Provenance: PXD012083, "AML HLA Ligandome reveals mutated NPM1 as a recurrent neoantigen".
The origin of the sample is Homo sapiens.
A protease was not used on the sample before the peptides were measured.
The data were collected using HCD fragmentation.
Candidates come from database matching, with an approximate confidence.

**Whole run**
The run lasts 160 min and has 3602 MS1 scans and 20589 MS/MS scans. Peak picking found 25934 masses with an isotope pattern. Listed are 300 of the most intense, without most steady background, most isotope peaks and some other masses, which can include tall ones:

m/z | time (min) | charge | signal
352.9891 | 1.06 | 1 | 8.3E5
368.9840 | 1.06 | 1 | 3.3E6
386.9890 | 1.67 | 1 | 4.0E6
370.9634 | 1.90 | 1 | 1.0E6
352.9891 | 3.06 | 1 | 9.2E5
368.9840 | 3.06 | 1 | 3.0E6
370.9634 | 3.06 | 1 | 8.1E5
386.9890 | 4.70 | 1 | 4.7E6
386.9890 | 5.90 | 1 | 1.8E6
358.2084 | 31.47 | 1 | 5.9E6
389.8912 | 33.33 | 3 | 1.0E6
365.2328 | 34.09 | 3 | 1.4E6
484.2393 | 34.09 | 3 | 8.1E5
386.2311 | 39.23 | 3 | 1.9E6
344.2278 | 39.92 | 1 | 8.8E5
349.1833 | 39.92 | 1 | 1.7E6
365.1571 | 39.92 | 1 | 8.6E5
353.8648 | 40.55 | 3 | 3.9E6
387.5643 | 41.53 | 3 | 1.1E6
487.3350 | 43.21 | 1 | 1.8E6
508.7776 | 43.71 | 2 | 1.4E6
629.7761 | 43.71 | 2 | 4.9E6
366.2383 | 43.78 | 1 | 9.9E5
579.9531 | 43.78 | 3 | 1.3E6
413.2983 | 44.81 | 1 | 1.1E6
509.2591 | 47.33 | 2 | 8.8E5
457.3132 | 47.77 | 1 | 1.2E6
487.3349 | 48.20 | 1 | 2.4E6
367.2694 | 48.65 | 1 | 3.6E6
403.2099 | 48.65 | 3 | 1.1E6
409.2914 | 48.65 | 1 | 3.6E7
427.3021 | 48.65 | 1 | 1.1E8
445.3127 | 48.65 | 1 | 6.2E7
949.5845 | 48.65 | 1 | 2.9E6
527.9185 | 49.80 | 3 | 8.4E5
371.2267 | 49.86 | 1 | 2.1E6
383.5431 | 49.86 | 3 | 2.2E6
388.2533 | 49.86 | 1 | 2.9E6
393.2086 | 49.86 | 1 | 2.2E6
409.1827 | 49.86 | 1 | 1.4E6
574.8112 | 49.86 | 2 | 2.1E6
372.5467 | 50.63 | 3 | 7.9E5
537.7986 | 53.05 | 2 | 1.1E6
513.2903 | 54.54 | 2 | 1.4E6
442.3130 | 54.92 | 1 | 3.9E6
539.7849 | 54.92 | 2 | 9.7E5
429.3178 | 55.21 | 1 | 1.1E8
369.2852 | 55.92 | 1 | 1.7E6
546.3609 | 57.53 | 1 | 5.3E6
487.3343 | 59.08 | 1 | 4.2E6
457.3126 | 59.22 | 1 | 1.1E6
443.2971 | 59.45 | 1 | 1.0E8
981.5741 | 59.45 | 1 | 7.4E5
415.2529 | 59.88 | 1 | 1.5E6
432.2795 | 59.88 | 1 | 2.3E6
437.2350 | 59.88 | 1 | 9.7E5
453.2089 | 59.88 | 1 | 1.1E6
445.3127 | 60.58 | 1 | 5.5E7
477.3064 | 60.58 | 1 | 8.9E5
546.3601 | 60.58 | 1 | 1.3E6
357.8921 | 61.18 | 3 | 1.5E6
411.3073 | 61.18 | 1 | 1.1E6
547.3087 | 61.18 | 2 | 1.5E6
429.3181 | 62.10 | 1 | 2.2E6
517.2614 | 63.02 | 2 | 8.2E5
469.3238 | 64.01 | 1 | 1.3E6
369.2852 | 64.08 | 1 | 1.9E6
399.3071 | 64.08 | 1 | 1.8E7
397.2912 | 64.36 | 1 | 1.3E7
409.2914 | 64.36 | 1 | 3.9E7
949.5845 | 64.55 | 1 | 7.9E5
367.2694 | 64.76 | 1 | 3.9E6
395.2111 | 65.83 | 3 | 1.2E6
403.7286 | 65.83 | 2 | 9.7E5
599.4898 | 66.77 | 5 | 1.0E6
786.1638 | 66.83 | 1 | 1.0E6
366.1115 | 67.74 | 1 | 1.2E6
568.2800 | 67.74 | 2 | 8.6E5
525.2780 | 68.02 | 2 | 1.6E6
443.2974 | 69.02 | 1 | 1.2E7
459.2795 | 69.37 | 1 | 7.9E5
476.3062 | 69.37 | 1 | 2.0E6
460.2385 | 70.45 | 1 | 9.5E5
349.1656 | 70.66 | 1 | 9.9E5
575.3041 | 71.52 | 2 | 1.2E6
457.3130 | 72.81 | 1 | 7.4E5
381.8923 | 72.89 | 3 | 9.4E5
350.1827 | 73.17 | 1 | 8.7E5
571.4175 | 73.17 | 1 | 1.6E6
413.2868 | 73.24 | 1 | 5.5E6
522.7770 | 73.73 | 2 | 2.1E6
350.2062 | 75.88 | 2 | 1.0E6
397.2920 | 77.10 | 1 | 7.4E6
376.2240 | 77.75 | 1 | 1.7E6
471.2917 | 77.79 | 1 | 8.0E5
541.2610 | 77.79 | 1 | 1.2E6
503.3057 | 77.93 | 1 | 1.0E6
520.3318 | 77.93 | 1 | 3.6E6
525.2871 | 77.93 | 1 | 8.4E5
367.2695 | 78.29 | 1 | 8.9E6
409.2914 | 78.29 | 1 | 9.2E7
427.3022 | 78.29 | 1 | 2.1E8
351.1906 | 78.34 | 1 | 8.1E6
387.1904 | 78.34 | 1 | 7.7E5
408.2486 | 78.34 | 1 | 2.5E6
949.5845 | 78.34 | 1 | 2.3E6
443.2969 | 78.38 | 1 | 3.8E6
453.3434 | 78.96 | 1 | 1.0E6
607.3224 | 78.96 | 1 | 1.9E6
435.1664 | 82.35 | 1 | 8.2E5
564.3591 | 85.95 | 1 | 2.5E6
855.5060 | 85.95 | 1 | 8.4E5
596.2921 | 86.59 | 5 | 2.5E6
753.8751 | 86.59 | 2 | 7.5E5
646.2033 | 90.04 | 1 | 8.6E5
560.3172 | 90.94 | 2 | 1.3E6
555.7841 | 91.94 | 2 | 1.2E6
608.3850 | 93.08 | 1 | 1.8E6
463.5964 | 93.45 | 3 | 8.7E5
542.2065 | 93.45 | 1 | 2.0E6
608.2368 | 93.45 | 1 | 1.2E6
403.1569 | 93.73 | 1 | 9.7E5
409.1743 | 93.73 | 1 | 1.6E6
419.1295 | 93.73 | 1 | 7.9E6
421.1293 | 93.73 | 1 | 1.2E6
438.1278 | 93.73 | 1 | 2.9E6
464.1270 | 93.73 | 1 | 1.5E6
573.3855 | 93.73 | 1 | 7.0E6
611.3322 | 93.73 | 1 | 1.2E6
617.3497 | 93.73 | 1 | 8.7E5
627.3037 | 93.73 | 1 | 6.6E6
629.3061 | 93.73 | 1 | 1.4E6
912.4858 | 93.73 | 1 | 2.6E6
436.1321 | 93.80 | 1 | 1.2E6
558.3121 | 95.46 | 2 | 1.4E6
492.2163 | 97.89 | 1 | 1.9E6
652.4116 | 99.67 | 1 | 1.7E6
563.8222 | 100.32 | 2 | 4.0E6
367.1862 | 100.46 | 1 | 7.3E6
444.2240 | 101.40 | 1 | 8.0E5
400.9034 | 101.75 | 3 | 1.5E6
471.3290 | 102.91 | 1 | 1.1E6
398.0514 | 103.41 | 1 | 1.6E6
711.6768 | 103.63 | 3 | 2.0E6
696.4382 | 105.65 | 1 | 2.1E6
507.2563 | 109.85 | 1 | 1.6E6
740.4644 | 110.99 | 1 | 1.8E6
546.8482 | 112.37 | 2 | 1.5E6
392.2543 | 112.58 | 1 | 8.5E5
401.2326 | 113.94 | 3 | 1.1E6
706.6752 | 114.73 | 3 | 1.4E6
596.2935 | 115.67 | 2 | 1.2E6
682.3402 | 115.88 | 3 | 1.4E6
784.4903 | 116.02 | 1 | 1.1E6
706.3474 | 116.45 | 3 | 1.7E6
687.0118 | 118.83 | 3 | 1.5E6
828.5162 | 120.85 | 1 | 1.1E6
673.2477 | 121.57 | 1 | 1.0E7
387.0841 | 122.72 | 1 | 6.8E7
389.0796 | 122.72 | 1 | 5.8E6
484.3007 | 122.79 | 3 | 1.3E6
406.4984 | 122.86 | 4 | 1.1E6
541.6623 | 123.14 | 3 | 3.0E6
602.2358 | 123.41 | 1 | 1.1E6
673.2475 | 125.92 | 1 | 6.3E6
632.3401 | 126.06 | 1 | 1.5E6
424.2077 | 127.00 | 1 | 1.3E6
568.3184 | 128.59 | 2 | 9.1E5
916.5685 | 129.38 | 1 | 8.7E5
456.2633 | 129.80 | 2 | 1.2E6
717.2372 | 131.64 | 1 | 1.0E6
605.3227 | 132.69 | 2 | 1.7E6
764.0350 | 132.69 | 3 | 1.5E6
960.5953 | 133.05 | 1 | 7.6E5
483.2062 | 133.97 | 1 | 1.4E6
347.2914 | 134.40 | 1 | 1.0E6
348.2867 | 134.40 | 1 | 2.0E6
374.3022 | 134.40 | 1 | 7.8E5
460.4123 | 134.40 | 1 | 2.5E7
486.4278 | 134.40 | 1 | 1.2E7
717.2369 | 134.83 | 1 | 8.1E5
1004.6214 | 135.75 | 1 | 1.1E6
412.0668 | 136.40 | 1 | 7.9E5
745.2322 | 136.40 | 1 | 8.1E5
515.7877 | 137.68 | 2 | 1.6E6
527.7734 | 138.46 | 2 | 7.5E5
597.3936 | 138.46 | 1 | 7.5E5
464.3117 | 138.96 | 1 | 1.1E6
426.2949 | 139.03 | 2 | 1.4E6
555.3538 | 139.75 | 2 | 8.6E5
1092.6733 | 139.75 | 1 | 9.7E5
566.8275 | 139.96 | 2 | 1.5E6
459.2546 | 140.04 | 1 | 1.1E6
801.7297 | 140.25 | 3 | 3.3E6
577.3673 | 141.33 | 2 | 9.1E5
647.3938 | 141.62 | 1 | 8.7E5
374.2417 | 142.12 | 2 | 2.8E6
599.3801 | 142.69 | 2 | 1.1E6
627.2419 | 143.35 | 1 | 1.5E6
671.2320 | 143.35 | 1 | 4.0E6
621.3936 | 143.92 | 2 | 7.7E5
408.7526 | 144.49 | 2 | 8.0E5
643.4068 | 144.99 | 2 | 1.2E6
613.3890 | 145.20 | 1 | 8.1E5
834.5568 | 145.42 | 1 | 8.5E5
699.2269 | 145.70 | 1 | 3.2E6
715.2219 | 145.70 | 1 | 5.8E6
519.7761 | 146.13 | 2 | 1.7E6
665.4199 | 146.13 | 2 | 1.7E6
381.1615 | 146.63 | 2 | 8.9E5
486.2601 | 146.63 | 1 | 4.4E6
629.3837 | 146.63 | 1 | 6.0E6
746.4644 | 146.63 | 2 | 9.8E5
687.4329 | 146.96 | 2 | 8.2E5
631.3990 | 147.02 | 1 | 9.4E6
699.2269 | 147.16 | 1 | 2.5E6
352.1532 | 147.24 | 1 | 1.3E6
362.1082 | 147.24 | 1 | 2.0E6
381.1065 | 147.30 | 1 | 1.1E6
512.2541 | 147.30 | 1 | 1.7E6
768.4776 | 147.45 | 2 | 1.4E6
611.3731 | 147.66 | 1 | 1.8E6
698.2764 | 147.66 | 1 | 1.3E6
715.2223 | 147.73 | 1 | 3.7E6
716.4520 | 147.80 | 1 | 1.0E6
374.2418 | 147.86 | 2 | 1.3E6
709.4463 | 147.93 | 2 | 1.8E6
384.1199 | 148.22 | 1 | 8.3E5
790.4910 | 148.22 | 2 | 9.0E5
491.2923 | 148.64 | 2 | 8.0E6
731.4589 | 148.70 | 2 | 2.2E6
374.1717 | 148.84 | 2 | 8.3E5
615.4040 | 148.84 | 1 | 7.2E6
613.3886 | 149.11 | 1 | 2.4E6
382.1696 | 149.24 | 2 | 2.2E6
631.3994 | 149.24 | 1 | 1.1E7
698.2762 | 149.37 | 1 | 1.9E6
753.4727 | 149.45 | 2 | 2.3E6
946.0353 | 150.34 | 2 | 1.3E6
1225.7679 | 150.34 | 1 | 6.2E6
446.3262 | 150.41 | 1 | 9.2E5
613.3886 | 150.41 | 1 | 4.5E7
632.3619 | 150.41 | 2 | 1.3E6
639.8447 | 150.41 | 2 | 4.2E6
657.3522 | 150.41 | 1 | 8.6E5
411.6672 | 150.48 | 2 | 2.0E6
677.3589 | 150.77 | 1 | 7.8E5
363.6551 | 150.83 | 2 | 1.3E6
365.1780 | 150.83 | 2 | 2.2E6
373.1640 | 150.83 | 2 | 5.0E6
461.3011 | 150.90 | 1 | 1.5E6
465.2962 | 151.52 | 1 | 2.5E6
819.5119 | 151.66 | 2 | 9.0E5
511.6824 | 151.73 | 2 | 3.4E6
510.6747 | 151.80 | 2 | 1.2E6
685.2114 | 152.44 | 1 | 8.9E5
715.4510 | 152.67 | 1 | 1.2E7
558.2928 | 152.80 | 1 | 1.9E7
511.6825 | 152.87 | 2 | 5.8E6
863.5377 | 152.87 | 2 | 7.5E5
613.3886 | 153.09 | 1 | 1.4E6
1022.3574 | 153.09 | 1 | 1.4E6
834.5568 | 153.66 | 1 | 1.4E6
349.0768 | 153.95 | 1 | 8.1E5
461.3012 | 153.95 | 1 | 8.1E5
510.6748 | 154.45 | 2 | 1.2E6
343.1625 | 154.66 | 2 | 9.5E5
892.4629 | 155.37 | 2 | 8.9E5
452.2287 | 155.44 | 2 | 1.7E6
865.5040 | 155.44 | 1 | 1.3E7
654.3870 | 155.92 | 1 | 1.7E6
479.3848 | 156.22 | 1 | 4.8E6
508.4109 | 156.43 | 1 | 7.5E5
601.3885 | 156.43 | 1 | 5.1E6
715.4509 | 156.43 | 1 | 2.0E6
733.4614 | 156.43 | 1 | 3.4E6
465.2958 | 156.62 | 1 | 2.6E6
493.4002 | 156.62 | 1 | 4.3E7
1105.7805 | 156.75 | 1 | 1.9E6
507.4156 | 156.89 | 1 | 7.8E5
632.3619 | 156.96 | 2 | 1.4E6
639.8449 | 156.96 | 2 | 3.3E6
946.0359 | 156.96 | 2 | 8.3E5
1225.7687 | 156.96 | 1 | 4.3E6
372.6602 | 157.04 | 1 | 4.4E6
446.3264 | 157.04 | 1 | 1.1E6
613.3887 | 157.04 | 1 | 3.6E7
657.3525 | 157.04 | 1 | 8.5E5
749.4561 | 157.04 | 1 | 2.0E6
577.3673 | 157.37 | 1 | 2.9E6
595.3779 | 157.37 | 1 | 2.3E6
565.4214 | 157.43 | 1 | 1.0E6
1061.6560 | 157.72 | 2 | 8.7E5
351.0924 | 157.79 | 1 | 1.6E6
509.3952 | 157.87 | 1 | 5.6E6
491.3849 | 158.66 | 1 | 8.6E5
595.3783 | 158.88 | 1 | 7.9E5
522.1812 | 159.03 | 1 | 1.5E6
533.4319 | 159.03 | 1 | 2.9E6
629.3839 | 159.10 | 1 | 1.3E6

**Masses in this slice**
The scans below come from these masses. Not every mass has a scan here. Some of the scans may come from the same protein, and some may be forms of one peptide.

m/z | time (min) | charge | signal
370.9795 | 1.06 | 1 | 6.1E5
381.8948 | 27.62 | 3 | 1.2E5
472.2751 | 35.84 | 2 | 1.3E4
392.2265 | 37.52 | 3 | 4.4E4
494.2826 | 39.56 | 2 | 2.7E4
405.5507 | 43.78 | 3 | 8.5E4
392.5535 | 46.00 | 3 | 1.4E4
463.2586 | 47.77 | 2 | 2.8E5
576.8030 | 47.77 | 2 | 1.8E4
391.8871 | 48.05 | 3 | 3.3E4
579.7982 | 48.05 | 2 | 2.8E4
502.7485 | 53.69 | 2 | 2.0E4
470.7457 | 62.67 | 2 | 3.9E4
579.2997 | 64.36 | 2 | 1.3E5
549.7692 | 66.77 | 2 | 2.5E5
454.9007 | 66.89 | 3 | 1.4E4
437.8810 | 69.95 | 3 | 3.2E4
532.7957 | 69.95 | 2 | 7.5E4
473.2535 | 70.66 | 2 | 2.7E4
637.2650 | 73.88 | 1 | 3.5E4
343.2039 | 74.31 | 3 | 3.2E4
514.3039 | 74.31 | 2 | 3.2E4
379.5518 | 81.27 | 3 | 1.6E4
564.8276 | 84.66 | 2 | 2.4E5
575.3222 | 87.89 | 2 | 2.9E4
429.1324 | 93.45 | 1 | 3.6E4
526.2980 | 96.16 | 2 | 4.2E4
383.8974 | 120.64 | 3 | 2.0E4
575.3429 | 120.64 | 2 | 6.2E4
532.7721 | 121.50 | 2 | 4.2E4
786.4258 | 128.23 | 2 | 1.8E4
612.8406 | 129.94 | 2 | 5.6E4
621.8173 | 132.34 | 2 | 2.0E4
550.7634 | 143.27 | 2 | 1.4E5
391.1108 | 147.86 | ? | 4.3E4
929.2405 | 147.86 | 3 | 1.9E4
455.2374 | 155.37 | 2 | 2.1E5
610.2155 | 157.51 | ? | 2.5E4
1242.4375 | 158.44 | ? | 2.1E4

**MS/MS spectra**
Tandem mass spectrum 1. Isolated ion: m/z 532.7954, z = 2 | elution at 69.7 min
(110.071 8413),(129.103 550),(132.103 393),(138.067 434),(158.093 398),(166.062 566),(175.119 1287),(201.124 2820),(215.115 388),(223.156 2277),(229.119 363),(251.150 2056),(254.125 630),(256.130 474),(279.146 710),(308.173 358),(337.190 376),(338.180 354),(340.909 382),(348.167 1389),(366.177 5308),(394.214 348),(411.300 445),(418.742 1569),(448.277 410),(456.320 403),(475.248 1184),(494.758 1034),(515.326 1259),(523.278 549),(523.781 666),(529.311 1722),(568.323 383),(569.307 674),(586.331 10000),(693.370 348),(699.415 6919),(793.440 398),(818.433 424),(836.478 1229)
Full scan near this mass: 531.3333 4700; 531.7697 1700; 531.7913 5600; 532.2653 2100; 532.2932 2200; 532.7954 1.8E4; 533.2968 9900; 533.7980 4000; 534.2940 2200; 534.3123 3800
Likeliest peptide: DIHLGPTVGR [firm]
Source protein: Transmembrane protein with metallophosphoesterase domain (TMPPE, Q6ZT21)
Fragment matches: y6 586.33, imm(H) 110.07, y7 699.42, b3 366.18, a2 201.12, internal-IH-CO 223.16, internal-IH 251.15, y5 529.31, y8^2+ 418.74, b3-H2O 348.17, y1 175.12, y8 836.48, y6-NH3 569.31, internal-GPT 256.13, y1-NH3 158.09, y2-NH3 215.12, y6-H2O 568.32, b2 229.12, internal-HLG 308.17, a3 338.18

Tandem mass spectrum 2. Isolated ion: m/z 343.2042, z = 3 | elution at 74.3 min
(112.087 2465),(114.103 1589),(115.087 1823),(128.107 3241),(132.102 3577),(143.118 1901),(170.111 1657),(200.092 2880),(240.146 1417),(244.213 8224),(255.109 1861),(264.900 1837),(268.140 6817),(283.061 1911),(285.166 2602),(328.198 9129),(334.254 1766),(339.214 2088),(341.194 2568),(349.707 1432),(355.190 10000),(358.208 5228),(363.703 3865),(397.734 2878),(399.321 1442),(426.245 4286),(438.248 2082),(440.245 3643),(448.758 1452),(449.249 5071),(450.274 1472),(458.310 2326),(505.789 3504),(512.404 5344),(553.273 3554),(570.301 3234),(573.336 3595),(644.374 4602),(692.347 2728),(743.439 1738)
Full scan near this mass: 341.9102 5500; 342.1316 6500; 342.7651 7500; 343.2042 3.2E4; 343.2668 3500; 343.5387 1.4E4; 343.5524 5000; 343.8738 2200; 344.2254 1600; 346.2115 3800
Likeliest peptide: QRVADRLGL [firm]
Source protein: Ribose-phosphate pyrophosphokinase 2 (PRPS2, P11908)
Fragment matches: b6-NH3^2+ 355.19, b2-NH3 268.14, y6 644.37, b6^2+ 363.70, b8-NH3^2+ 440.25, y5 573.34, y1 132.10, b5-NH3 553.27, b5 570.30, b2 285.17, imm(R-NH3) 112.09, y4 458.31, b4-NH3 438.25, y7 743.44, y8^2+ 450.27, b8^2+ 448.76

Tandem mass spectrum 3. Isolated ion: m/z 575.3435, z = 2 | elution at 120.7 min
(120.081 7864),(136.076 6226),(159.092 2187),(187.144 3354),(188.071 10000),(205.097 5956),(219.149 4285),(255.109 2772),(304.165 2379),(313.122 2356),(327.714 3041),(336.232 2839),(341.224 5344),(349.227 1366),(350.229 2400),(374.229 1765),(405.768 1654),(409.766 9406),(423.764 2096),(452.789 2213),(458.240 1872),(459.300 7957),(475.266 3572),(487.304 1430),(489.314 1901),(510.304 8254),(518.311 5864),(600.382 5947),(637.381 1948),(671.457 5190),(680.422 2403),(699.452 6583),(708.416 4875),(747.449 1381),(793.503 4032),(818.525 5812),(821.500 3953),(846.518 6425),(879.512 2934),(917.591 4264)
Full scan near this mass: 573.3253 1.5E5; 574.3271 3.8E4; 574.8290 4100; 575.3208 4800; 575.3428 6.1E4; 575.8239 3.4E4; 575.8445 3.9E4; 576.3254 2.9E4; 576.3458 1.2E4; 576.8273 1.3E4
Likeliest peptide: TIRTKVFVW [firm]
Source protein: E3 ubiquitin-protein ligase HERC2 (HERC2, O95714)
Fragment matches: imm(F) 120.08, b6 699.45, b7 846.52, y1 205.10, b5 600.38, a7 818.53, b6-H2O^2+ 341.22, a6 671.46, a2 187.14, b6^2+ 350.23, y2 304.17, imm(W) 159.09, b7^2+ 423.76

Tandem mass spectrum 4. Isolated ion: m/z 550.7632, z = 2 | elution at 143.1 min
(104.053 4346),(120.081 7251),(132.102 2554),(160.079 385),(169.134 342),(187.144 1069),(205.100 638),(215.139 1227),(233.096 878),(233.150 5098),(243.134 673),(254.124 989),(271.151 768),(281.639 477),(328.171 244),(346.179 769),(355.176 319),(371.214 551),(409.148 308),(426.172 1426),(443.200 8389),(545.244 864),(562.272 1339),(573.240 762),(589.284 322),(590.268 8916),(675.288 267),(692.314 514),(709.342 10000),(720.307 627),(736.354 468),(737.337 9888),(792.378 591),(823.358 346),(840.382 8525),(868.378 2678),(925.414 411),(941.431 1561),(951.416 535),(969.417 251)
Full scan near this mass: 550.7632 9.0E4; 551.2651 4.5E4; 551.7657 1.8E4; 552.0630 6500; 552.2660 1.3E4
Likeliest peptide: NRGDFFMTL [firm]
Source protein: Vacuolar protein sorting-associated protein 16 homolog (VPS16, Q9H269)
Fragment matches: a6 709.34, b6 737.34, b5 590.27, a7 840.38, b4 443.20, imm(F) 120.08, y2 233.15, imm(M) 104.05, b7 868.38, y1 132.10, a8 941.43, b4-NH3 426.17, a5 562.27, y2-H2O 215.14, b2-NH3 254.12, internal-MT 233.10, y3-H2O 346.18, b2 271.15, b5-NH3 573.24, internal-MT-CO 205.10, b6-NH3 720.31, b8-H2O 951.42, b8 969.42, b3 328.17

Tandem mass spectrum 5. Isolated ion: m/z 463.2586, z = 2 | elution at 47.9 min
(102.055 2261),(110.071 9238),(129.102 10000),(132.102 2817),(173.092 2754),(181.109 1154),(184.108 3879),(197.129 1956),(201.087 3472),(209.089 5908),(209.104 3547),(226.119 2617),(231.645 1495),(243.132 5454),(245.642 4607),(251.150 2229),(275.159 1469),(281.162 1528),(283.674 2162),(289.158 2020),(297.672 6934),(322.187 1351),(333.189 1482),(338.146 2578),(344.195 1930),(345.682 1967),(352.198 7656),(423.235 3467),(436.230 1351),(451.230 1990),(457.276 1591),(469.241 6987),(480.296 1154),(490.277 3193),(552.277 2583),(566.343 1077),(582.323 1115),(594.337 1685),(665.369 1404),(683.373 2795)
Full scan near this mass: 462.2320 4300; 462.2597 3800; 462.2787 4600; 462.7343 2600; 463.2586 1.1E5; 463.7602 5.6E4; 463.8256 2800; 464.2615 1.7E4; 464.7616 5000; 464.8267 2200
Likeliest peptide: NKTIHAEL [firm]
Source protein: Peptidyl-prolyl cis-trans isomerase FKBP8 (FKBP8, Q14318)
Fragment matches: imm(H) 110.07, internal-TIH 352.20, y4 469.24, b5^2+ 297.67, y2-H2O 243.13, internal-HA 209.10, internal-AE 201.09, internal-TIHA 423.24, y1 132.10, y6 683.37, internal-AE-CO 173.09, b2-NH3 226.12, internal-HAE 338.15, imm(E) 102.06, internal-IH 251.15, b5-NH3^2+ 289.16, y4-H2O 451.23, b3 344.20, b5 594.34, b4 457.28, b6^2+ 333.19, b6 665.37, internal-IHA 322.19, internal-HA-CO 181.11, internal-KTIH 480.30, y5 582.32, a5 566.34

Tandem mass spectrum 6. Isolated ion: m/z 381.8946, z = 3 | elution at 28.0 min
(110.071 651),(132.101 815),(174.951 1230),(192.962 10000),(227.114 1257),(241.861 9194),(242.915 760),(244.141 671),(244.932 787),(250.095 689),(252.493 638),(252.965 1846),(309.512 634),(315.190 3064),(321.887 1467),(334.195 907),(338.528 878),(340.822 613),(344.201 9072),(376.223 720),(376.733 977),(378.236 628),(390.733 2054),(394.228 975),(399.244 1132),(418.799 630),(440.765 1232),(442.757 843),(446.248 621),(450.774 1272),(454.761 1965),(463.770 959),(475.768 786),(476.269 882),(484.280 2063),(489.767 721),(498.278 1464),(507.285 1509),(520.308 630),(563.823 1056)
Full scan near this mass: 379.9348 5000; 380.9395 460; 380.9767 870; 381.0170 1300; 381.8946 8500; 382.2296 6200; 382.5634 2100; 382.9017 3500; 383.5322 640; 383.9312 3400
Likeliest peptide: SRLRQRQSL [firm]
Source protein: Dipeptidase 2 (DPEP2, Q9H4A9)
Fragment matches: b6-NH3^2+ 390.73, b7-NH3^2+ 454.76, b8-NH3^2+ 498.28, y7^2+ 450.77, b2-NH3 227.11, b6^2+ 399.24, y6^2+ 394.23, y1 132.10, b2 244.14, y8-NH3^2+ 520.31

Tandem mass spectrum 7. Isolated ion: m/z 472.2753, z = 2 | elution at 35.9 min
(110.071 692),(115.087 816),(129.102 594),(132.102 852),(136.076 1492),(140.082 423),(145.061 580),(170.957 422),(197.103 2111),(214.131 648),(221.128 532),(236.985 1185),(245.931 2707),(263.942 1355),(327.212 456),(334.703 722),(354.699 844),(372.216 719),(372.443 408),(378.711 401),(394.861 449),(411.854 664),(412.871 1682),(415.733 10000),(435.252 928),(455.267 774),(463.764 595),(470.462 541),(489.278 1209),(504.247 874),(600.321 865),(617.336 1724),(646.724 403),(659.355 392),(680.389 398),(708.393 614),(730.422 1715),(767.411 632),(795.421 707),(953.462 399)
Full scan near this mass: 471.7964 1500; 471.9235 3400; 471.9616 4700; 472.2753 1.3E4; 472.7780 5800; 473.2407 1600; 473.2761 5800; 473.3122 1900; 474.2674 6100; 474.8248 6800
Likeliest peptide: GRLQGRGSL [firm]
Source protein: Lymphotoxin-beta (LTB, Q06643)
Fragment matches: b2-NH3 197.10, y6 617.34, y7 730.42, y5 489.28, y8-NH3^2+ 435.25, y6-NH3 600.32, y1 132.10, b7-NH3^2+ 354.70, b4 455.27, b6^2+ 334.70, b8-NH3 795.42, b2 214.13, b7-NH3 708.39, precursor-NH3^2+ 463.76, b3 327.21

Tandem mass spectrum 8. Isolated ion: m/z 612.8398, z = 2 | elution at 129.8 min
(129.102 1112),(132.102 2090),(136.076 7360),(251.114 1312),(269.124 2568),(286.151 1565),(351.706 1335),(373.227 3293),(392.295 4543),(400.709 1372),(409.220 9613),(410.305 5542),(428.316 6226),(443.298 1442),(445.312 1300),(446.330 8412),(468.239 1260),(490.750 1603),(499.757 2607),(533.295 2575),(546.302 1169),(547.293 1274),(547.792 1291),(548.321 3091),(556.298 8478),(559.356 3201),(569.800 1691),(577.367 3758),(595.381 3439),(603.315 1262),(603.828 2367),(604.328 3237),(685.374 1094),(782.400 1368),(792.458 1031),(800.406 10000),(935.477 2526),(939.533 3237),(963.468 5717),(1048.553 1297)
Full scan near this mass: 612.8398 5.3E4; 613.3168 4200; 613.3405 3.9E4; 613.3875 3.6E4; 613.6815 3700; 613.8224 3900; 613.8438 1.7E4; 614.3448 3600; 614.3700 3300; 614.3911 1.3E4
Likeliest peptide: ERFLRDYIL [firm]
Source protein: Protein KRI1 homolog (KRI1, Q8N9T8)
Fragment matches: b6-NH3 800.41, b6^2+ 409.22, imm(Y) 136.08, b7-NH3 963.47, precursor-NH3^2+ 604.33, y7 939.53, y8^2+ 548.32, b2-NH3 269.12, precursor-H2O^2+ 603.83, y1 132.10, b7^2+ 490.75, b2 286.15, b6-NH3^2+ 400.71, b5^2+ 351.71, b8^2+ isotope 547.79, b8^2+ 547.29, b4 546.30, b5-NH3 685.37, y6 792.46

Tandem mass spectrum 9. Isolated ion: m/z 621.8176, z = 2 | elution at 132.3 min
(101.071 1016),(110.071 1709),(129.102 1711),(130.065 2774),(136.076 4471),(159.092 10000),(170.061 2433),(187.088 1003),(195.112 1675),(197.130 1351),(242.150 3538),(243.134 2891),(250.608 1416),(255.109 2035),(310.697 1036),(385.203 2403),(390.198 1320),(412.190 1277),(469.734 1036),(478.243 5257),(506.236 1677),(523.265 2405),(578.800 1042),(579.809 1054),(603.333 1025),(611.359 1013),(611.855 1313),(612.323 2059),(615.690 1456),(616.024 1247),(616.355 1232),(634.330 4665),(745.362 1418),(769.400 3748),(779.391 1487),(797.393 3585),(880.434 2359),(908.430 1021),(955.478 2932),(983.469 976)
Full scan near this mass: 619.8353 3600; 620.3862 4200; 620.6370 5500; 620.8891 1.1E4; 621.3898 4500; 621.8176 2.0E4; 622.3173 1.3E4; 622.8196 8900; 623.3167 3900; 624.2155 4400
Likeliest peptide: DRFSKYWQL [firm]
Source protein: Gem-associated protein 4 (GEMIN4, P57678)
Fragment matches: imm(W) 159.09, a4 478.24, b5 634.33, imm(Y) 136.08, a6 769.40, b6 797.39, y2-H2O 242.15, a7 955.48, y2-NH3 243.13, b2-NH3 255.11, b4 506.24, b6-H2O 779.39, b6-H2O^2+ 390.20, imm(Q) 101.07, b7 983.47

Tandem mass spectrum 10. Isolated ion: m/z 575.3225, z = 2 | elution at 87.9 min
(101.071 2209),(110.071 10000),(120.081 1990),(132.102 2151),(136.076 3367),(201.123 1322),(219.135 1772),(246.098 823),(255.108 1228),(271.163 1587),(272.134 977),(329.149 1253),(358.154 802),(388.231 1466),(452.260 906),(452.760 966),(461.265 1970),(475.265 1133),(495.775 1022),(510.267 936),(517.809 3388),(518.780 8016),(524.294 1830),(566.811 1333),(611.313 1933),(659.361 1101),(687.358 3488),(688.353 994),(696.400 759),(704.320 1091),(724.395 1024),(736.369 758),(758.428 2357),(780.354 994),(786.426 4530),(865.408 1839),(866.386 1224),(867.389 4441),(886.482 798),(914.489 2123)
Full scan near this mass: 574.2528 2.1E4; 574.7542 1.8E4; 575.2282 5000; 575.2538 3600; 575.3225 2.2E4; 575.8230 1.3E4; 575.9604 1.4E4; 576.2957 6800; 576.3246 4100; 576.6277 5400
Likeliest peptide: DRIRYVQSL [firm]
Source protein: Stomatin-like protein 2, mitochondrial (STOML2, Q9UJZ1)
Fragment matches: b6-NH3 786.43, b5-NH3 687.36, y8^2+ 517.81, imm(Y) 136.08, imm(Q) 101.07, y1 132.10, b7-NH3 914.49, b4-NH3 524.29, y2 219.14, b4^2+ 271.16, precursor-NH3^2+ 566.81, y2-H2O 201.12, b2-NH3 255.11, b2 272.13

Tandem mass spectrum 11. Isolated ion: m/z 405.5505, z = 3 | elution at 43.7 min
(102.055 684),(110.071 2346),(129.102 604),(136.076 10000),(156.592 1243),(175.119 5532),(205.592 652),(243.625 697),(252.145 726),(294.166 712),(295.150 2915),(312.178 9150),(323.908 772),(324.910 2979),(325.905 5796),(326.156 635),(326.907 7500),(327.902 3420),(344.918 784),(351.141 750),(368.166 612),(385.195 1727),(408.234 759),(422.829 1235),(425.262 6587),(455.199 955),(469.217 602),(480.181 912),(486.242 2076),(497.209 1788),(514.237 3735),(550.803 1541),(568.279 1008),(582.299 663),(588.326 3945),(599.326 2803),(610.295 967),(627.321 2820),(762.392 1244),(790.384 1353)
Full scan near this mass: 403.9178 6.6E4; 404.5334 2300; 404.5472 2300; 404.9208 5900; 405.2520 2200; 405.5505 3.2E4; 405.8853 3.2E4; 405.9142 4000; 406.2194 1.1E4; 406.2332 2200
Likeliest peptide: NNRELYIHR [firm]
Source protein: Eukaryotic initiation factor 4A-III (EIF4A3, P38919)
Fragment matches: imm(Y) 136.08, y2 312.18, y3 425.26, y1 175.12, y4 588.33, b4 514.24, y2-NH3 295.15, b5 627.32, a5 599.33, imm(H) 110.07, a4 486.24, b4-NH3 497.21, b3 385.20, y8^2+ 550.80, b6 790.38, a6 762.39, y2^2+ 156.59, b5-NH3 610.30, y3-NH3 408.23, y2-H2O 294.17, imm(E) 102.06, b3-NH3 368.17

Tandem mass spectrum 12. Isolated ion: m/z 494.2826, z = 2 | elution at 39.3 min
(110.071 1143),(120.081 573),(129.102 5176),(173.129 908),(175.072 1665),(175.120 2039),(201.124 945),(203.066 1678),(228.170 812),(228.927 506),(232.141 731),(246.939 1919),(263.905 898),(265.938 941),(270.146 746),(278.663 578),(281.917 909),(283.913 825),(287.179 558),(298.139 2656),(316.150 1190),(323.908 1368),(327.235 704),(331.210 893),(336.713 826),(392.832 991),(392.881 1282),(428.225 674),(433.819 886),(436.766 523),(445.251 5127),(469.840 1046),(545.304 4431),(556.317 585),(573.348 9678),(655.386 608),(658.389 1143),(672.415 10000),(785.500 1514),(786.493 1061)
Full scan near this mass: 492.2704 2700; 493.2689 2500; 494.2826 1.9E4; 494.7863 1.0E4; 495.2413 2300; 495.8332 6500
Likeliest peptide: DSIVKNVGR [firm]
Source protein: Pre-mRNA cleavage complex 2 protein Pcf11 (PCF11, O94913)
Fragment matches: y6 672.42, y5 573.35, y4 445.25, b3-H2O 298.14, y1 175.12, b2 203.07, a2 175.07, y7 785.50, b3 316.15, internal-SI 201.12, internal-SI-CO 173.13, y3 331.21, y6^2+ 336.71, internal-VK 228.17, y2 232.14, y4-NH3 428.23, y6-NH3 655.39, y5-NH3 556.32, y5-NH3^2+ 278.66, y5^2+ 287.18, y8^2+ 436.77

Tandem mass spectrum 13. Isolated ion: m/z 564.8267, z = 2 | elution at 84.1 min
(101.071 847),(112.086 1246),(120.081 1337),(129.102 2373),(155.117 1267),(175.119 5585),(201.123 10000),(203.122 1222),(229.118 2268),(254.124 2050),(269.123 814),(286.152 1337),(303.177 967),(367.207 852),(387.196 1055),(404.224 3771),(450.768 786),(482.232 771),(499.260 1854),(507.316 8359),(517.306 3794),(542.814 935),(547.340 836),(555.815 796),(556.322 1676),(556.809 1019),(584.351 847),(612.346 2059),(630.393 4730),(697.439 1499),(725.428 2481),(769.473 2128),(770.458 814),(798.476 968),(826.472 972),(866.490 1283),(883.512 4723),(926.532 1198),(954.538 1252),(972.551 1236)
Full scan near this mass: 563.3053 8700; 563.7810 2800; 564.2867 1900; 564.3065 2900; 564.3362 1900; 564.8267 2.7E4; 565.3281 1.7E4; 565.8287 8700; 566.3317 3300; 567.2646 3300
Likeliest peptide: DLNRLITQR [firm]
Source protein: Cytoplasmic FMR1-interacting protein 1 (CYFIP1, Q7L576) (or a close relative)
Fragment matches: a2 201.12, y8^2+ 507.32, y1 175.12, y5 630.39, y7-NH3 883.51, y4 517.31, y3 404.22, b6 725.43, b2 229.12, y6-NH3 769.47, b5 612.35, b4 499.26, precursor-NH3^2+ 556.32, y2-NH3 286.15, b8 954.54, imm(R-NH3) 112.09, y3-NH3 387.20, b7 826.47, a7 798.48, y2 303.18, imm(Q) 101.07, a5 584.35, precursor-H2O^2+ 555.82, y7^2+ 450.77, b4-NH3 482.23

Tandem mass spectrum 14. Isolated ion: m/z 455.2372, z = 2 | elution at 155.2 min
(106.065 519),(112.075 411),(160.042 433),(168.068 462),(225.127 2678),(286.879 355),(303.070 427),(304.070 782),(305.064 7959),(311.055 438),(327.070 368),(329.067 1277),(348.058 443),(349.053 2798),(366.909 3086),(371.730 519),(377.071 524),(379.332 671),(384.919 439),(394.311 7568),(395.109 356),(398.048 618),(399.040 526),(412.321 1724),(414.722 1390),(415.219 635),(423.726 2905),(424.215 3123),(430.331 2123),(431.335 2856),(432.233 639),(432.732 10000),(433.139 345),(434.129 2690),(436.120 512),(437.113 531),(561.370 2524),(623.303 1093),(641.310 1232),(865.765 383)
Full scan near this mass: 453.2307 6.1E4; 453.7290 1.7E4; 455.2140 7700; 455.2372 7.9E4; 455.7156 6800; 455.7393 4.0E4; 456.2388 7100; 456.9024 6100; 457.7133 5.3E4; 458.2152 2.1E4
Likeliest peptide: unknown

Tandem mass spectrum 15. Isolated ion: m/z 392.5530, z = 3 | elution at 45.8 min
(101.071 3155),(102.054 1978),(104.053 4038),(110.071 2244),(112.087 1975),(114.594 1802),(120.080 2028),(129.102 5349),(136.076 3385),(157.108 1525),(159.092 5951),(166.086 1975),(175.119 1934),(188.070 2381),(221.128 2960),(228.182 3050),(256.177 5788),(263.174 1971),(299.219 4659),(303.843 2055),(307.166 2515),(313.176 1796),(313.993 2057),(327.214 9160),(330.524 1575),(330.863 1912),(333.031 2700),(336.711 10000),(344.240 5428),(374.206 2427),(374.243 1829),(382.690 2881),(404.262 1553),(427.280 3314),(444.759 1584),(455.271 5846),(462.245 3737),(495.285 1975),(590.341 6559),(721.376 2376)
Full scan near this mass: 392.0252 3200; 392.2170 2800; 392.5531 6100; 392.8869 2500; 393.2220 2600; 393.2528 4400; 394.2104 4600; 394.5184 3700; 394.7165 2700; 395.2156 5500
Likeliest peptide: RVAQMKRTW [firm]
Source protein: Probable ATP-dependent RNA helicase DHX37 (DHX37, Q8IY37)
Fragment matches: b3 327.21, y4 590.34, imm(W) 159.09, b4 455.27, b2 256.18, a3 299.22, imm(M) 104.05, y3 462.25, a4 427.28, imm(Q) 101.07, a2 228.18, y5 721.38, b2-NH3^2+ 120.08, imm(R-NH3) 112.09

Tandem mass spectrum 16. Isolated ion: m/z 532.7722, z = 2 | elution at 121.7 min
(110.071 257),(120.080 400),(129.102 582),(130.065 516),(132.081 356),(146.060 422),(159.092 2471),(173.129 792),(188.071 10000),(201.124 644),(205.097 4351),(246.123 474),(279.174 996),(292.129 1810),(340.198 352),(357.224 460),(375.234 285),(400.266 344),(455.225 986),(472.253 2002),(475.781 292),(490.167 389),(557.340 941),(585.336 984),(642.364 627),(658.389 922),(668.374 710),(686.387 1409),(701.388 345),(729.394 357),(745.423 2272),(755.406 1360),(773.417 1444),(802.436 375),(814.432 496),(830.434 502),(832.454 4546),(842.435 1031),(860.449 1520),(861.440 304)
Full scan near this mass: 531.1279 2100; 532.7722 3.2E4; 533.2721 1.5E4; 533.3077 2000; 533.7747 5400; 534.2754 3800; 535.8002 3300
Likeliest peptide: SLRDITSSW [firm]
Source protein: Heparan-alpha-glucosaminide N-acetyltransferase (HGSNAT, Q68CP4)
Fragment matches: a8 832.45, y1 205.10, imm(W) 159.09, a7 745.42, b4 472.25, y2 292.13, b8 860.45, b7 773.42, b6 686.39, b7-H2O 755.41, b8-H2O 842.44, b4-NH3 455.23, b5 585.34, a5 557.34, a6 658.39, a2 173.13, b6-H2O 668.37, b2 201.12, b3 357.22, b3-NH3 340.20

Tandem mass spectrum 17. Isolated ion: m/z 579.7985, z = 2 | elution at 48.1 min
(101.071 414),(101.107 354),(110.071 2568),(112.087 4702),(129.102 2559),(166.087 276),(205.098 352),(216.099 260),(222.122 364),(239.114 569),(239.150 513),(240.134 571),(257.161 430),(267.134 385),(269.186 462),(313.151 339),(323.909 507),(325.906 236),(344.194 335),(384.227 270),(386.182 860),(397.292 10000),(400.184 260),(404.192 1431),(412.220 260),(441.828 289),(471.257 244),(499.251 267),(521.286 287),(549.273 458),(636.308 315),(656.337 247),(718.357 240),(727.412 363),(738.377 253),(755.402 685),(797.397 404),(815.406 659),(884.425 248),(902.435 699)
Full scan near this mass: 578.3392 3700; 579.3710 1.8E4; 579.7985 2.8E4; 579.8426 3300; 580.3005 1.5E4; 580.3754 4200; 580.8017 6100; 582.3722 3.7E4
Likeliest peptide: KQSPSAGVHTF [firm]
Source protein: WD and tetratricopeptide repeats protein 1 (WDTC1, Q8N5D0)
Fragment matches: imm(H) 110.07, y3 404.19, y3-H2O 386.18, y9 902.44, b8 755.40, y8 815.41, b2-NH3 240.13, b2-H2O 239.15, b2 257.16, imm(Q) 101.07, y8-H2O 797.40, y2 267.13, a8 727.41, a1 101.11, internal-QSP 313.15, b3 344.19, y1 166.09, internal-QSPS 400.18, internal-SAG 216.10, internal-PSAGV 412.22, b8-NH3 738.38, y9-H2O 884.43, b7 656.34, y7 718.36

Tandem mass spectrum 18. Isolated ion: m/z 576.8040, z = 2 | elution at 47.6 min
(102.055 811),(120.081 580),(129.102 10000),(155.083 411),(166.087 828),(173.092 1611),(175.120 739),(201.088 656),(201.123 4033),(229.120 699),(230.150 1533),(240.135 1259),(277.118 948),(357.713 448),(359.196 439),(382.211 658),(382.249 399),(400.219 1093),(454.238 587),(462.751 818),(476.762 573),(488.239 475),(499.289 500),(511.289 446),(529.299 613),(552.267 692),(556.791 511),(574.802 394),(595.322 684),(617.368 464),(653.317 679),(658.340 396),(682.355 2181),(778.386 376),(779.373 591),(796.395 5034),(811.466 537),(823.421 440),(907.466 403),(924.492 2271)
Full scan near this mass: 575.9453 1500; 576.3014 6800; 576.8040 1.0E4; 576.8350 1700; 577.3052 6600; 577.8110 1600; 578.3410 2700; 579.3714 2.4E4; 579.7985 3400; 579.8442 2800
Likeliest peptide: DIKNSGYISR [firm]
Source protein: Eukaryotic translation initiation factor 2-alpha kinase 3 (EIF2AK3, Q9NZJ5)
Fragment matches: y7 796.40, a2 201.12, y8 924.49, y6 682.36, y8^2+ 462.75, y1 175.12, b2 229.12, y5 595.32, y7-NH3 779.37, y8-NH3 907.47

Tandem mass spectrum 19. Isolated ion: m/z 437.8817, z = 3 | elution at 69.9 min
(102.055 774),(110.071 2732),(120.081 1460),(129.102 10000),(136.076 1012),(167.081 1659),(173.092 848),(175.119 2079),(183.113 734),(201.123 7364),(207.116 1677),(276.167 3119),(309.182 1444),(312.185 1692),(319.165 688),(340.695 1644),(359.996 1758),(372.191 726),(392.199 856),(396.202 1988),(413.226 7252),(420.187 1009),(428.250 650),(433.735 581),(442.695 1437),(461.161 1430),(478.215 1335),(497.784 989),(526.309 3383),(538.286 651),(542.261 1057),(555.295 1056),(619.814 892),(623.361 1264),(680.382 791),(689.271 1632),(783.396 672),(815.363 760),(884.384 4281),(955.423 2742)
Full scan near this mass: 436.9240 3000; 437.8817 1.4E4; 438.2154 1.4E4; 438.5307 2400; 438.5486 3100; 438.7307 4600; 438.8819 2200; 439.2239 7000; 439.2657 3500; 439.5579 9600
Likeliest peptide: unidentified

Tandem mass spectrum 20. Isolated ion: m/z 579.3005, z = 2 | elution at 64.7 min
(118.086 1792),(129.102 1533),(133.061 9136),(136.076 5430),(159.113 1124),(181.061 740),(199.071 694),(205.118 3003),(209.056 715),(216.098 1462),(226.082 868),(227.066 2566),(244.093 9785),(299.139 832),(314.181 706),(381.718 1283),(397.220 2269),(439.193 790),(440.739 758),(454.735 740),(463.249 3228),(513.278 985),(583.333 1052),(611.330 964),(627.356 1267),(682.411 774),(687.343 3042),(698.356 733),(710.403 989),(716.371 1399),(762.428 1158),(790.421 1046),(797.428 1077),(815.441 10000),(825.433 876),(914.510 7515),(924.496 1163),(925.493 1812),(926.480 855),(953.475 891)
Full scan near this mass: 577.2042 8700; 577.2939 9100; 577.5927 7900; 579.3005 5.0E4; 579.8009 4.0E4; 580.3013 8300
Likeliest peptide: DQVKRYYSV [firm]
Source protein: Glioma pathogenesis-related protein 1 (GLIPR1, P48060)
Fragment matches: y6 815.44, b2 244.09, y7 914.51, imm(Y) 136.08, y5 687.34, y2 205.12, b2-NH3 227.07, a7 925.49, y1 118.09, a2 216.10, b5 627.36, a6 762.43, y6-H2O 797.43, b6 790.42, y8-NH3^2+ 513.28, internal-KRYY 611.33, b7 953.48, b2-H2O 226.08, b5^2+ 314.18

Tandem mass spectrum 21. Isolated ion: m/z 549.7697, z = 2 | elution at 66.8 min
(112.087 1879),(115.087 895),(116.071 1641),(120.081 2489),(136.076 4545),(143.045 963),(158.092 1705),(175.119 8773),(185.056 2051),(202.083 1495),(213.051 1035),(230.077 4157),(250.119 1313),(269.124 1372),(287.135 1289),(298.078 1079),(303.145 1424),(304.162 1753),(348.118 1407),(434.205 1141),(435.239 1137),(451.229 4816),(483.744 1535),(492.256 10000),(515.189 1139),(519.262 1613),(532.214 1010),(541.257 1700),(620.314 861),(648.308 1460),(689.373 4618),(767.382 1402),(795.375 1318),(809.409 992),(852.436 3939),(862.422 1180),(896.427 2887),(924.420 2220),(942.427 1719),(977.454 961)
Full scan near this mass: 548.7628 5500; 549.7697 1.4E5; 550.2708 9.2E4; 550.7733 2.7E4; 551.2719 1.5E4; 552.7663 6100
Likeliest peptide: DNYRVFER [firm]
Source protein: Endoplasmic reticulum resident protein 44 (ERP44, Q9BS26)
Fragment matches: y7^2+ 492.26, y1 175.12, y3 451.23, y5-NH3 689.37, imm(Y) 136.08, b2 230.08, y6-NH3 852.44, a7 896.43, imm(F) 120.08, b7 924.42, imm(R-NH3) 112.09, y2 304.16, y1-NH3 158.09, precursor-NH3^2+ 541.26, y7-NH3^2+ 483.74, a2 202.08, b5 648.31, a6 767.38, b6 795.38, y2-NH3 287.14, y3-NH3 434.21, y6^2+ 435.24, b2-NH3 213.05, b4-NH3 532.21, a5 620.31

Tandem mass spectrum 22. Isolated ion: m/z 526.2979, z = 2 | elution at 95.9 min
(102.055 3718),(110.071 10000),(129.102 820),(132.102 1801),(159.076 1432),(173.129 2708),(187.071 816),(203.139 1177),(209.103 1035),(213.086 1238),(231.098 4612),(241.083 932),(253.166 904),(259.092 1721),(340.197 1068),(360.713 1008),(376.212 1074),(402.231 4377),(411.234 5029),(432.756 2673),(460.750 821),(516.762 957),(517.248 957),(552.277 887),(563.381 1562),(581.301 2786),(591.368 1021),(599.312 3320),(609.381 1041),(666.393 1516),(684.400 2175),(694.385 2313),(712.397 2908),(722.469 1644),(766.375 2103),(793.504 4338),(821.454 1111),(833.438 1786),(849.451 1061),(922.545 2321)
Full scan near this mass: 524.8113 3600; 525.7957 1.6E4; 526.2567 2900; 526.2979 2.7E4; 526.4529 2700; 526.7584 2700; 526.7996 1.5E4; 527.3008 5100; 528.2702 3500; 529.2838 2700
Likeliest peptide: EEALRLHAL [firm]
Source protein: Rhophilin-1 (RHPN1, Q8TCX5)
Fragment matches: imm(H) 110.07, a2 231.10, y7 793.50, a1 102.06, b5 599.31, b6 712.40, b5-H2O 581.30, y8 922.55, b6-H2O 694.39, a6 684.40, y1 132.10, b2 259.09, y6 722.47, y2 203.14, y3 340.20, b7 849.45, y5 609.38, internal-HA 209.10, b2-H2O 241.08, b8^2+ 460.75

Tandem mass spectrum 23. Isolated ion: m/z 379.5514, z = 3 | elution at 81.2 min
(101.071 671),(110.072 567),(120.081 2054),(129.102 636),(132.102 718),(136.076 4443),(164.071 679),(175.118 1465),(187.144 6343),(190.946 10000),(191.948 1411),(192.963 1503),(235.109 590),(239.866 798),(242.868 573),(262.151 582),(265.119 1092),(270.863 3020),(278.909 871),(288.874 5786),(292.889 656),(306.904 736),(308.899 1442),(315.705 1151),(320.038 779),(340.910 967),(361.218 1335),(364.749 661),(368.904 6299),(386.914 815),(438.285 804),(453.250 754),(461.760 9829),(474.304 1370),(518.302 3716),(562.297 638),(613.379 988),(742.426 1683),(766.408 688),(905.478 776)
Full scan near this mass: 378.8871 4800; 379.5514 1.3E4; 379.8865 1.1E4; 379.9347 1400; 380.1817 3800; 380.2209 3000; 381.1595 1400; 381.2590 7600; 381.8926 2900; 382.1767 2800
Likeliest peptide: TLYERIVSR [firm]
Source protein: 5-hydroxymethyl-dUMP N-hydrolase (DNPH1, O43598)
Fragment matches: y7^2+ 461.76, a2 187.14, imm(Y) 136.08, y8^2+ 518.30, y6-NH3 742.43, y1 175.12, y4 474.30, y3 361.22, y5^2+ 315.71, y5-NH3 613.38, y7-NH3 905.48, y7-NH3^2+ 453.25, internal-LYER 562.30, y2 262.15

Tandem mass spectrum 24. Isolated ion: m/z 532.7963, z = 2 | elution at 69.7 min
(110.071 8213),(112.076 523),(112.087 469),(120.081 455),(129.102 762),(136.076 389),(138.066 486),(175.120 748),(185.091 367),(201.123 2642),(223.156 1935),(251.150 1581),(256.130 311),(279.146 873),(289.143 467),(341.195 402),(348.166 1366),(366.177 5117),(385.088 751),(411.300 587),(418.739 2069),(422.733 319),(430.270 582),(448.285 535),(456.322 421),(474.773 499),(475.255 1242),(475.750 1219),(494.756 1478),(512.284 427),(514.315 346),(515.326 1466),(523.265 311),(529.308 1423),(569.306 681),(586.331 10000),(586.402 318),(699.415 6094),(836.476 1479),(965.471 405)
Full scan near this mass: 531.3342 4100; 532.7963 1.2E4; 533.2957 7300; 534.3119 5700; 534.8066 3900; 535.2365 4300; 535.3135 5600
The same precursor as scan 1 and at about the same time. Shared peaks include scan 1's b3, y1, y5, y6, y7, y8 and y8^2+.
Likeliest peptide: DIHLGPTVGR [firm]
Source protein: Transmembrane protein with metallophosphoesterase domain (TMPPE, Q6ZT21)
Fragment matches: y6 586.33, imm(H) 110.07, y7 699.42, b3 366.18, a2 201.12, y8^2+ 418.74, internal-IH-CO 223.16, internal-IH 251.15, y8 836.48, y5 529.31, b3-H2O 348.17, y1 175.12, y6-NH3 569.31, imm(R-NH3) 112.09, y5-NH3 512.28, internal-GPT 256.13

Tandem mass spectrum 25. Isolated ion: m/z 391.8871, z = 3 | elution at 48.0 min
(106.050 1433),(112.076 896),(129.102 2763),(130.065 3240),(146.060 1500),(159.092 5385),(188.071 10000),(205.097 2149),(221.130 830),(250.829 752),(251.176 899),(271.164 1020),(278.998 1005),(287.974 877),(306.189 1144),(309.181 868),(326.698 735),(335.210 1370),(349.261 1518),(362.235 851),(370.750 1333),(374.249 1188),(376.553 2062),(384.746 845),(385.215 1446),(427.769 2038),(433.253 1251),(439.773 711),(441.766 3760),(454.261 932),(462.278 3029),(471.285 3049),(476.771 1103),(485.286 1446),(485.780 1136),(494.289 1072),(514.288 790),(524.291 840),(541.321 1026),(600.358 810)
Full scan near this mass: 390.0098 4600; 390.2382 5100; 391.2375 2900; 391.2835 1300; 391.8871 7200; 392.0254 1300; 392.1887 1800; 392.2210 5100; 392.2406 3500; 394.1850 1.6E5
Likeliest peptide: RIDRKVNSW [firm]
Source protein: Neuralized-like protein 4 (NEURL4, Q96JN8)
Fragment matches: imm(W) 159.09, b7^2+ 441.77, y1 205.10, b3 385.22, b8^2+ 485.29, b5^2+ 335.21, b7-NH3^2+ 433.25, b8-NH3^2+ 476.77, b4 541.32, b4^2+ 271.16, b6^2+ 384.75, b4-NH3 524.29, b5-NH3^2+ 326.70

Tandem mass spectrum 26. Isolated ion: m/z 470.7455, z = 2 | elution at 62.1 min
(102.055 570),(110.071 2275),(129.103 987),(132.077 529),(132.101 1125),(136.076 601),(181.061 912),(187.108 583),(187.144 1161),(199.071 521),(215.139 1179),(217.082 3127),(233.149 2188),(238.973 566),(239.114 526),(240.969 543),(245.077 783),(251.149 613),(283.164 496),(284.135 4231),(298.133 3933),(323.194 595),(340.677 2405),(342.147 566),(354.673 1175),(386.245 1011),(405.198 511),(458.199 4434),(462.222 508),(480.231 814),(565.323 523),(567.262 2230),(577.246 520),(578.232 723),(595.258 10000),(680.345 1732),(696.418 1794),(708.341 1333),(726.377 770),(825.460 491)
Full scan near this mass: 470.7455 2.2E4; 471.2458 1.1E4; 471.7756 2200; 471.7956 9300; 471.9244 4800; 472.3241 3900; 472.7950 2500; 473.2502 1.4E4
Likeliest peptide: DEGRHLTL [firm]
Source protein: Roquin-2 (RC3H2, Q9HBD1)
Fragment matches: b5 595.26, b4 458.20, b5^2+ 298.13, a2 217.08, imm(H) 110.07, a5 567.26, y2 233.15, y6 696.42, a6 680.35, b6 708.34, y2-H2O 215.14, b6^2+ 354.67, y1 132.10, internal-EGRH 480.23, b2 245.08, b5-NH3 578.23, internal-HL 251.15, imm(E) 102.06, b5-H2O 577.25, b7^2+ 405.20, y7 825.46

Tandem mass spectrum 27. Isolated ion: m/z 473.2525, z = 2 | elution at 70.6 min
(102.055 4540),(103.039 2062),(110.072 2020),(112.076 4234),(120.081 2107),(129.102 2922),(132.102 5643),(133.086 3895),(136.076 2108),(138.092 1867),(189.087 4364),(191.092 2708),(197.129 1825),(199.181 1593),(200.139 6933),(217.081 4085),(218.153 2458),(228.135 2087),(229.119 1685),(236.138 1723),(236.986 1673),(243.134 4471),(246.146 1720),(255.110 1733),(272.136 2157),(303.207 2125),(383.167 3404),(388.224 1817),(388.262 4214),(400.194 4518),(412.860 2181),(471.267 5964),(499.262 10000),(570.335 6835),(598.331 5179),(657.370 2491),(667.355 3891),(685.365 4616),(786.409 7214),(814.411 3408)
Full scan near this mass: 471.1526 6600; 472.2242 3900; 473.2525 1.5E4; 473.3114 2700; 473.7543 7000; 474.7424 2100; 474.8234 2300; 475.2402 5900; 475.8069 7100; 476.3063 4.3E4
Likeliest peptide: DRQVVSEL [firm]
Source protein: Gem-associated protein 4 (GEMIN4, P57678)
Fragment matches: b4 499.26, a7 786.41, a5 570.34, a4 471.27, y1 132.10, b5 598.33, b6 685.37, imm(E) 102.06, b3 400.19, y2-H2O 243.13, b6-H2O 667.36, b7 814.41, b3-NH3 383.17, a6 657.37, b2 272.14, b2-NH3 255.11

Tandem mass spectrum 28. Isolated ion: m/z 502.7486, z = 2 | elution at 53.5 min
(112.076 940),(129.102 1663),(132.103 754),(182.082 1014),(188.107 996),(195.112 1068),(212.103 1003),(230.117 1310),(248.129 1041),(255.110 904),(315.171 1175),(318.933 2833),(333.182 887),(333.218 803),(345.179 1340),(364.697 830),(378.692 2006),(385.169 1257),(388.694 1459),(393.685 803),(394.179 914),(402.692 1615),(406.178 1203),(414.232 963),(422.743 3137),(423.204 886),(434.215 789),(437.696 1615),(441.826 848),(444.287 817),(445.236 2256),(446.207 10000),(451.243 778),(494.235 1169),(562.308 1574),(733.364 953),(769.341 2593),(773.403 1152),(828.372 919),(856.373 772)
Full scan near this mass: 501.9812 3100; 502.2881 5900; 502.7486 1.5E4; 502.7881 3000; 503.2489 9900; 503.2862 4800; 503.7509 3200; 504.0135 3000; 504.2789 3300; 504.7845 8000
Likeliest peptide: unidentified

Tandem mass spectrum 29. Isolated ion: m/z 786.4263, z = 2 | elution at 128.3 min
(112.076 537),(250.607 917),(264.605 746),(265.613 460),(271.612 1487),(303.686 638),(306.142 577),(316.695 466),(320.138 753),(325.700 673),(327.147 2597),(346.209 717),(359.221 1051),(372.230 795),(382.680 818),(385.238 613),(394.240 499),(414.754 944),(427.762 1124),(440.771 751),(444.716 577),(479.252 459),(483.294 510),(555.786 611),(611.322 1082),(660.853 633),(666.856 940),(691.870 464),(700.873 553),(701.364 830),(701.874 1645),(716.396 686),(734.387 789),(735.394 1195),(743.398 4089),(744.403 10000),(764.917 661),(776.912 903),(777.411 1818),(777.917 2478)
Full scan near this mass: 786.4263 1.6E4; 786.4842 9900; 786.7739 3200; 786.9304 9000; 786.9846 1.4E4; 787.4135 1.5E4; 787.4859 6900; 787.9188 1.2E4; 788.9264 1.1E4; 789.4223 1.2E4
Likeliest peptide: no reliable match

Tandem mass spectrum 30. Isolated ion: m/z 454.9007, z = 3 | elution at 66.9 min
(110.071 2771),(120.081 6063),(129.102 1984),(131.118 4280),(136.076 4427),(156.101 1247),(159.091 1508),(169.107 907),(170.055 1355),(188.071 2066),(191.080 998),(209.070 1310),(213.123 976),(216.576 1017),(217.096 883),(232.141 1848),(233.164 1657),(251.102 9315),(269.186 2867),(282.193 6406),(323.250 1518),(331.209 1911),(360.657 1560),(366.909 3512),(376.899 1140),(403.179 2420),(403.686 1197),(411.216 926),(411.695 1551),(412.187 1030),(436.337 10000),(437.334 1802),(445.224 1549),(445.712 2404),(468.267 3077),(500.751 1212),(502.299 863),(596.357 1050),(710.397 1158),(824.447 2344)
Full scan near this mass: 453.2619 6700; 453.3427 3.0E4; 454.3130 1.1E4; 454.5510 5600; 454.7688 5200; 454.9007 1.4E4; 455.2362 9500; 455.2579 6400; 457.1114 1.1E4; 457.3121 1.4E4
Likeliest peptide: DYFLNNKHVGR [good]
Source protein: Gamma-tubulin complex component 6 (TUBGCP6, Q96RT7)
Fragment matches: a2 251.10, imm(F) 120.08, imm(Y) 136.08, y4 468.27, imm(H) 110.07, y7 824.45, y3 331.21, y2 232.14, y6 710.40, y5 596.36

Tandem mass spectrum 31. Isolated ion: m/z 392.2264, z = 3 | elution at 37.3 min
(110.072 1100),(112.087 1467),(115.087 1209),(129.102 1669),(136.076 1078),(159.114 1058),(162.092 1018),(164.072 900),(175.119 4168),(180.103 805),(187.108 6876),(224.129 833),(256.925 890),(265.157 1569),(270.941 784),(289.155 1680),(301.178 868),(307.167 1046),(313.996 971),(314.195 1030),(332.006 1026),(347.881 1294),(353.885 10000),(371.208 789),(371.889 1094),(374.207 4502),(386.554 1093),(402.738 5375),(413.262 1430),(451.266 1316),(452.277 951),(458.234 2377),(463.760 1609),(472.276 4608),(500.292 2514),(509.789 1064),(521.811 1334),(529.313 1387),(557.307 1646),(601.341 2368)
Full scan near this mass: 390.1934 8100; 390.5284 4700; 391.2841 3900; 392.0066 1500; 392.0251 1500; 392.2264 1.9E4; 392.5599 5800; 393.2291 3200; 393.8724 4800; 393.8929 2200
Likeliest peptide: DVRSVTSVRR [good]
Source protein: Ribosome biogenesis protein SLX9 homolog (SLX9, Q9NSI2)
Fragment matches: y9^3+ 353.89, a2 187.11, y7^2+ 402.74, y8-NH3^2+ 472.28, y1 175.12, y4-NH3 500.29, b4 458.23, y5-NH3 601.34, b5 557.31, imm(R-NH3) 112.09, y3-NH3 413.26, a5 529.31, y9-NH3^2+ 521.81, precursor-NH3^3+ 386.55, y2-NH3 314.20, y5-NH3^2+ 301.18, b3 371.21

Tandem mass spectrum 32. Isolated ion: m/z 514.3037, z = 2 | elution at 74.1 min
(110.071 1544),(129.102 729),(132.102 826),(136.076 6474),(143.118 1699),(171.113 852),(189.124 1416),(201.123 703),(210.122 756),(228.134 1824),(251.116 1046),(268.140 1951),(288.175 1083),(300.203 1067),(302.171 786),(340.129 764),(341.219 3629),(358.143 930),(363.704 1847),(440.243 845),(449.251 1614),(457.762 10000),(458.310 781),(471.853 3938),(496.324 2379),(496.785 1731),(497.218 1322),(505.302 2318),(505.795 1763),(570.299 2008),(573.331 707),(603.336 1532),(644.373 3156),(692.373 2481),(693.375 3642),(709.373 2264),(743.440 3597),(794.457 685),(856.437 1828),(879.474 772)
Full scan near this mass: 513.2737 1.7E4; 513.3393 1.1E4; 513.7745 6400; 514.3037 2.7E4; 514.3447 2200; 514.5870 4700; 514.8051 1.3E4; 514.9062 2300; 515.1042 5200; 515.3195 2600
Same neutral mass as scan 2, in a different charge state and at about the same time. Shared peaks include scan 2's b5, b6^2+, y1, y4, y5, y6 and y7.
Likeliest peptide: QRVADRLGL [firm]
Source protein: Ribose-phosphate pyrophosphokinase 2 (PRPS2, P11908)
Fragment matches: y7 743.44, y6 644.37, precursor-H2O^2+ 505.30, b6-NH3 709.37, b5 570.30, b2-NH3 268.14, b6^2+ 363.70, precursor-NH3^2+ 505.80, y2 189.12, y2-H2O 171.11, b8-NH3^2+ 440.24, y1 132.10, y4 458.31, b8-NH3 879.47, y5 573.33

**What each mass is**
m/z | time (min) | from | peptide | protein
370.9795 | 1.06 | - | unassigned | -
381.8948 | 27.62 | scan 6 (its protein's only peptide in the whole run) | SRLRQRQSL | DPEP2 (rests on one peptide)
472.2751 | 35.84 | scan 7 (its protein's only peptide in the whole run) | GRLQGRGSL | LTB (rests on one peptide)
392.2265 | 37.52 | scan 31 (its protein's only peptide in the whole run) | DVRSVTSVRR | SLX9 (rests on one peptide)
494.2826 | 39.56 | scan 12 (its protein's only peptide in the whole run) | DSIVKNVGR | PCF11 (rests on one peptide)
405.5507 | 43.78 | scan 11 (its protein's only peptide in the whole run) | NNRELYIHR | EIF4A3 (rests on one peptide)
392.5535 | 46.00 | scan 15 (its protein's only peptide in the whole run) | RVAQMKRTW | DHX37 (rests on one peptide)
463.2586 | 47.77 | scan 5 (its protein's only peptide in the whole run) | NKTIHAEL | FKBP8 (rests on one peptide)
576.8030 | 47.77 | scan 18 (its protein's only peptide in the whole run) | DIKNSGYISR | EIF2AK3 (rests on one peptide)
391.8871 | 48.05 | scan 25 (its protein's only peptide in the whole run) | RIDRKVNSW | NEURL4 (rests on one peptide)
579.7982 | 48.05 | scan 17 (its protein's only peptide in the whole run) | KQSPSAGVHTF | WDTC1 (rests on one peptide)
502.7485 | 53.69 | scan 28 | unassigned | -
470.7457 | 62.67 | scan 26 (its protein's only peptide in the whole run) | DEGRHLTL | RC3H2 (rests on one peptide)
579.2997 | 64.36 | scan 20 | DQVKRYYSV | GLIPR1
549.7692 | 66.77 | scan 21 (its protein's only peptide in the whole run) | DNYRVFER | ERP44 (rests on one peptide)
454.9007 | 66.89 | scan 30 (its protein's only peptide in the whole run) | DYFLNNKHVGR | TUBGCP6 (rests on one peptide)
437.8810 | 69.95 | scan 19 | unassigned | -
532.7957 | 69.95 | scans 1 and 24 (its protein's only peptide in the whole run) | DIHLGPTVGR | TMPPE (rests on one peptide)
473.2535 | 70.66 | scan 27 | DRQVVSEL | GEMIN4
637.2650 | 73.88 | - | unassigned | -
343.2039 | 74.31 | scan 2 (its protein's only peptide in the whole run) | QRVADRLGL | PRPS2 (rests on one peptide)
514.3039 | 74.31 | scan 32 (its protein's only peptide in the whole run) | QRVADRLGL | PRPS2 (rests on one peptide)
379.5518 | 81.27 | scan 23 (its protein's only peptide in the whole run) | TLYERIVSR | DNPH1 (rests on one peptide)
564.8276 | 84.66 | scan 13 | DLNRLITQR | CYFIP1 (or a close relative)
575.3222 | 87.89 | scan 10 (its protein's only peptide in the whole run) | DRIRYVQSL | STOML2 (rests on one peptide)
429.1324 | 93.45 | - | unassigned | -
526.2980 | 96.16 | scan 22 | EEALRLHAL | RHPN1
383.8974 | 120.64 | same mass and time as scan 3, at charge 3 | TIRTKVFVW | HERC2
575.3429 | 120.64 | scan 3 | TIRTKVFVW | HERC2
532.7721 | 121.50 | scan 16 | SLRDITSSW | HGSNAT
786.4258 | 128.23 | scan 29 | unassigned | -
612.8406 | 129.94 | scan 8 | ERFLRDYIL | KRI1
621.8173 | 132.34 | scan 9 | DRFSKYWQL | GEMIN4
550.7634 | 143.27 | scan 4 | NRGDFFMTL | VPS16
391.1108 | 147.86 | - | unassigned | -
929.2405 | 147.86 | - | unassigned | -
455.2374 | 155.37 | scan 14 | unassigned | -
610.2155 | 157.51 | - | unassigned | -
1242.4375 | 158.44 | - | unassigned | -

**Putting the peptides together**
- Scans 9 and 27: 2 peptides of Gem-associated protein 4 (GEMIN4, P57678). These scans cover residues 372-379 and 706-714 of its 1058 residues.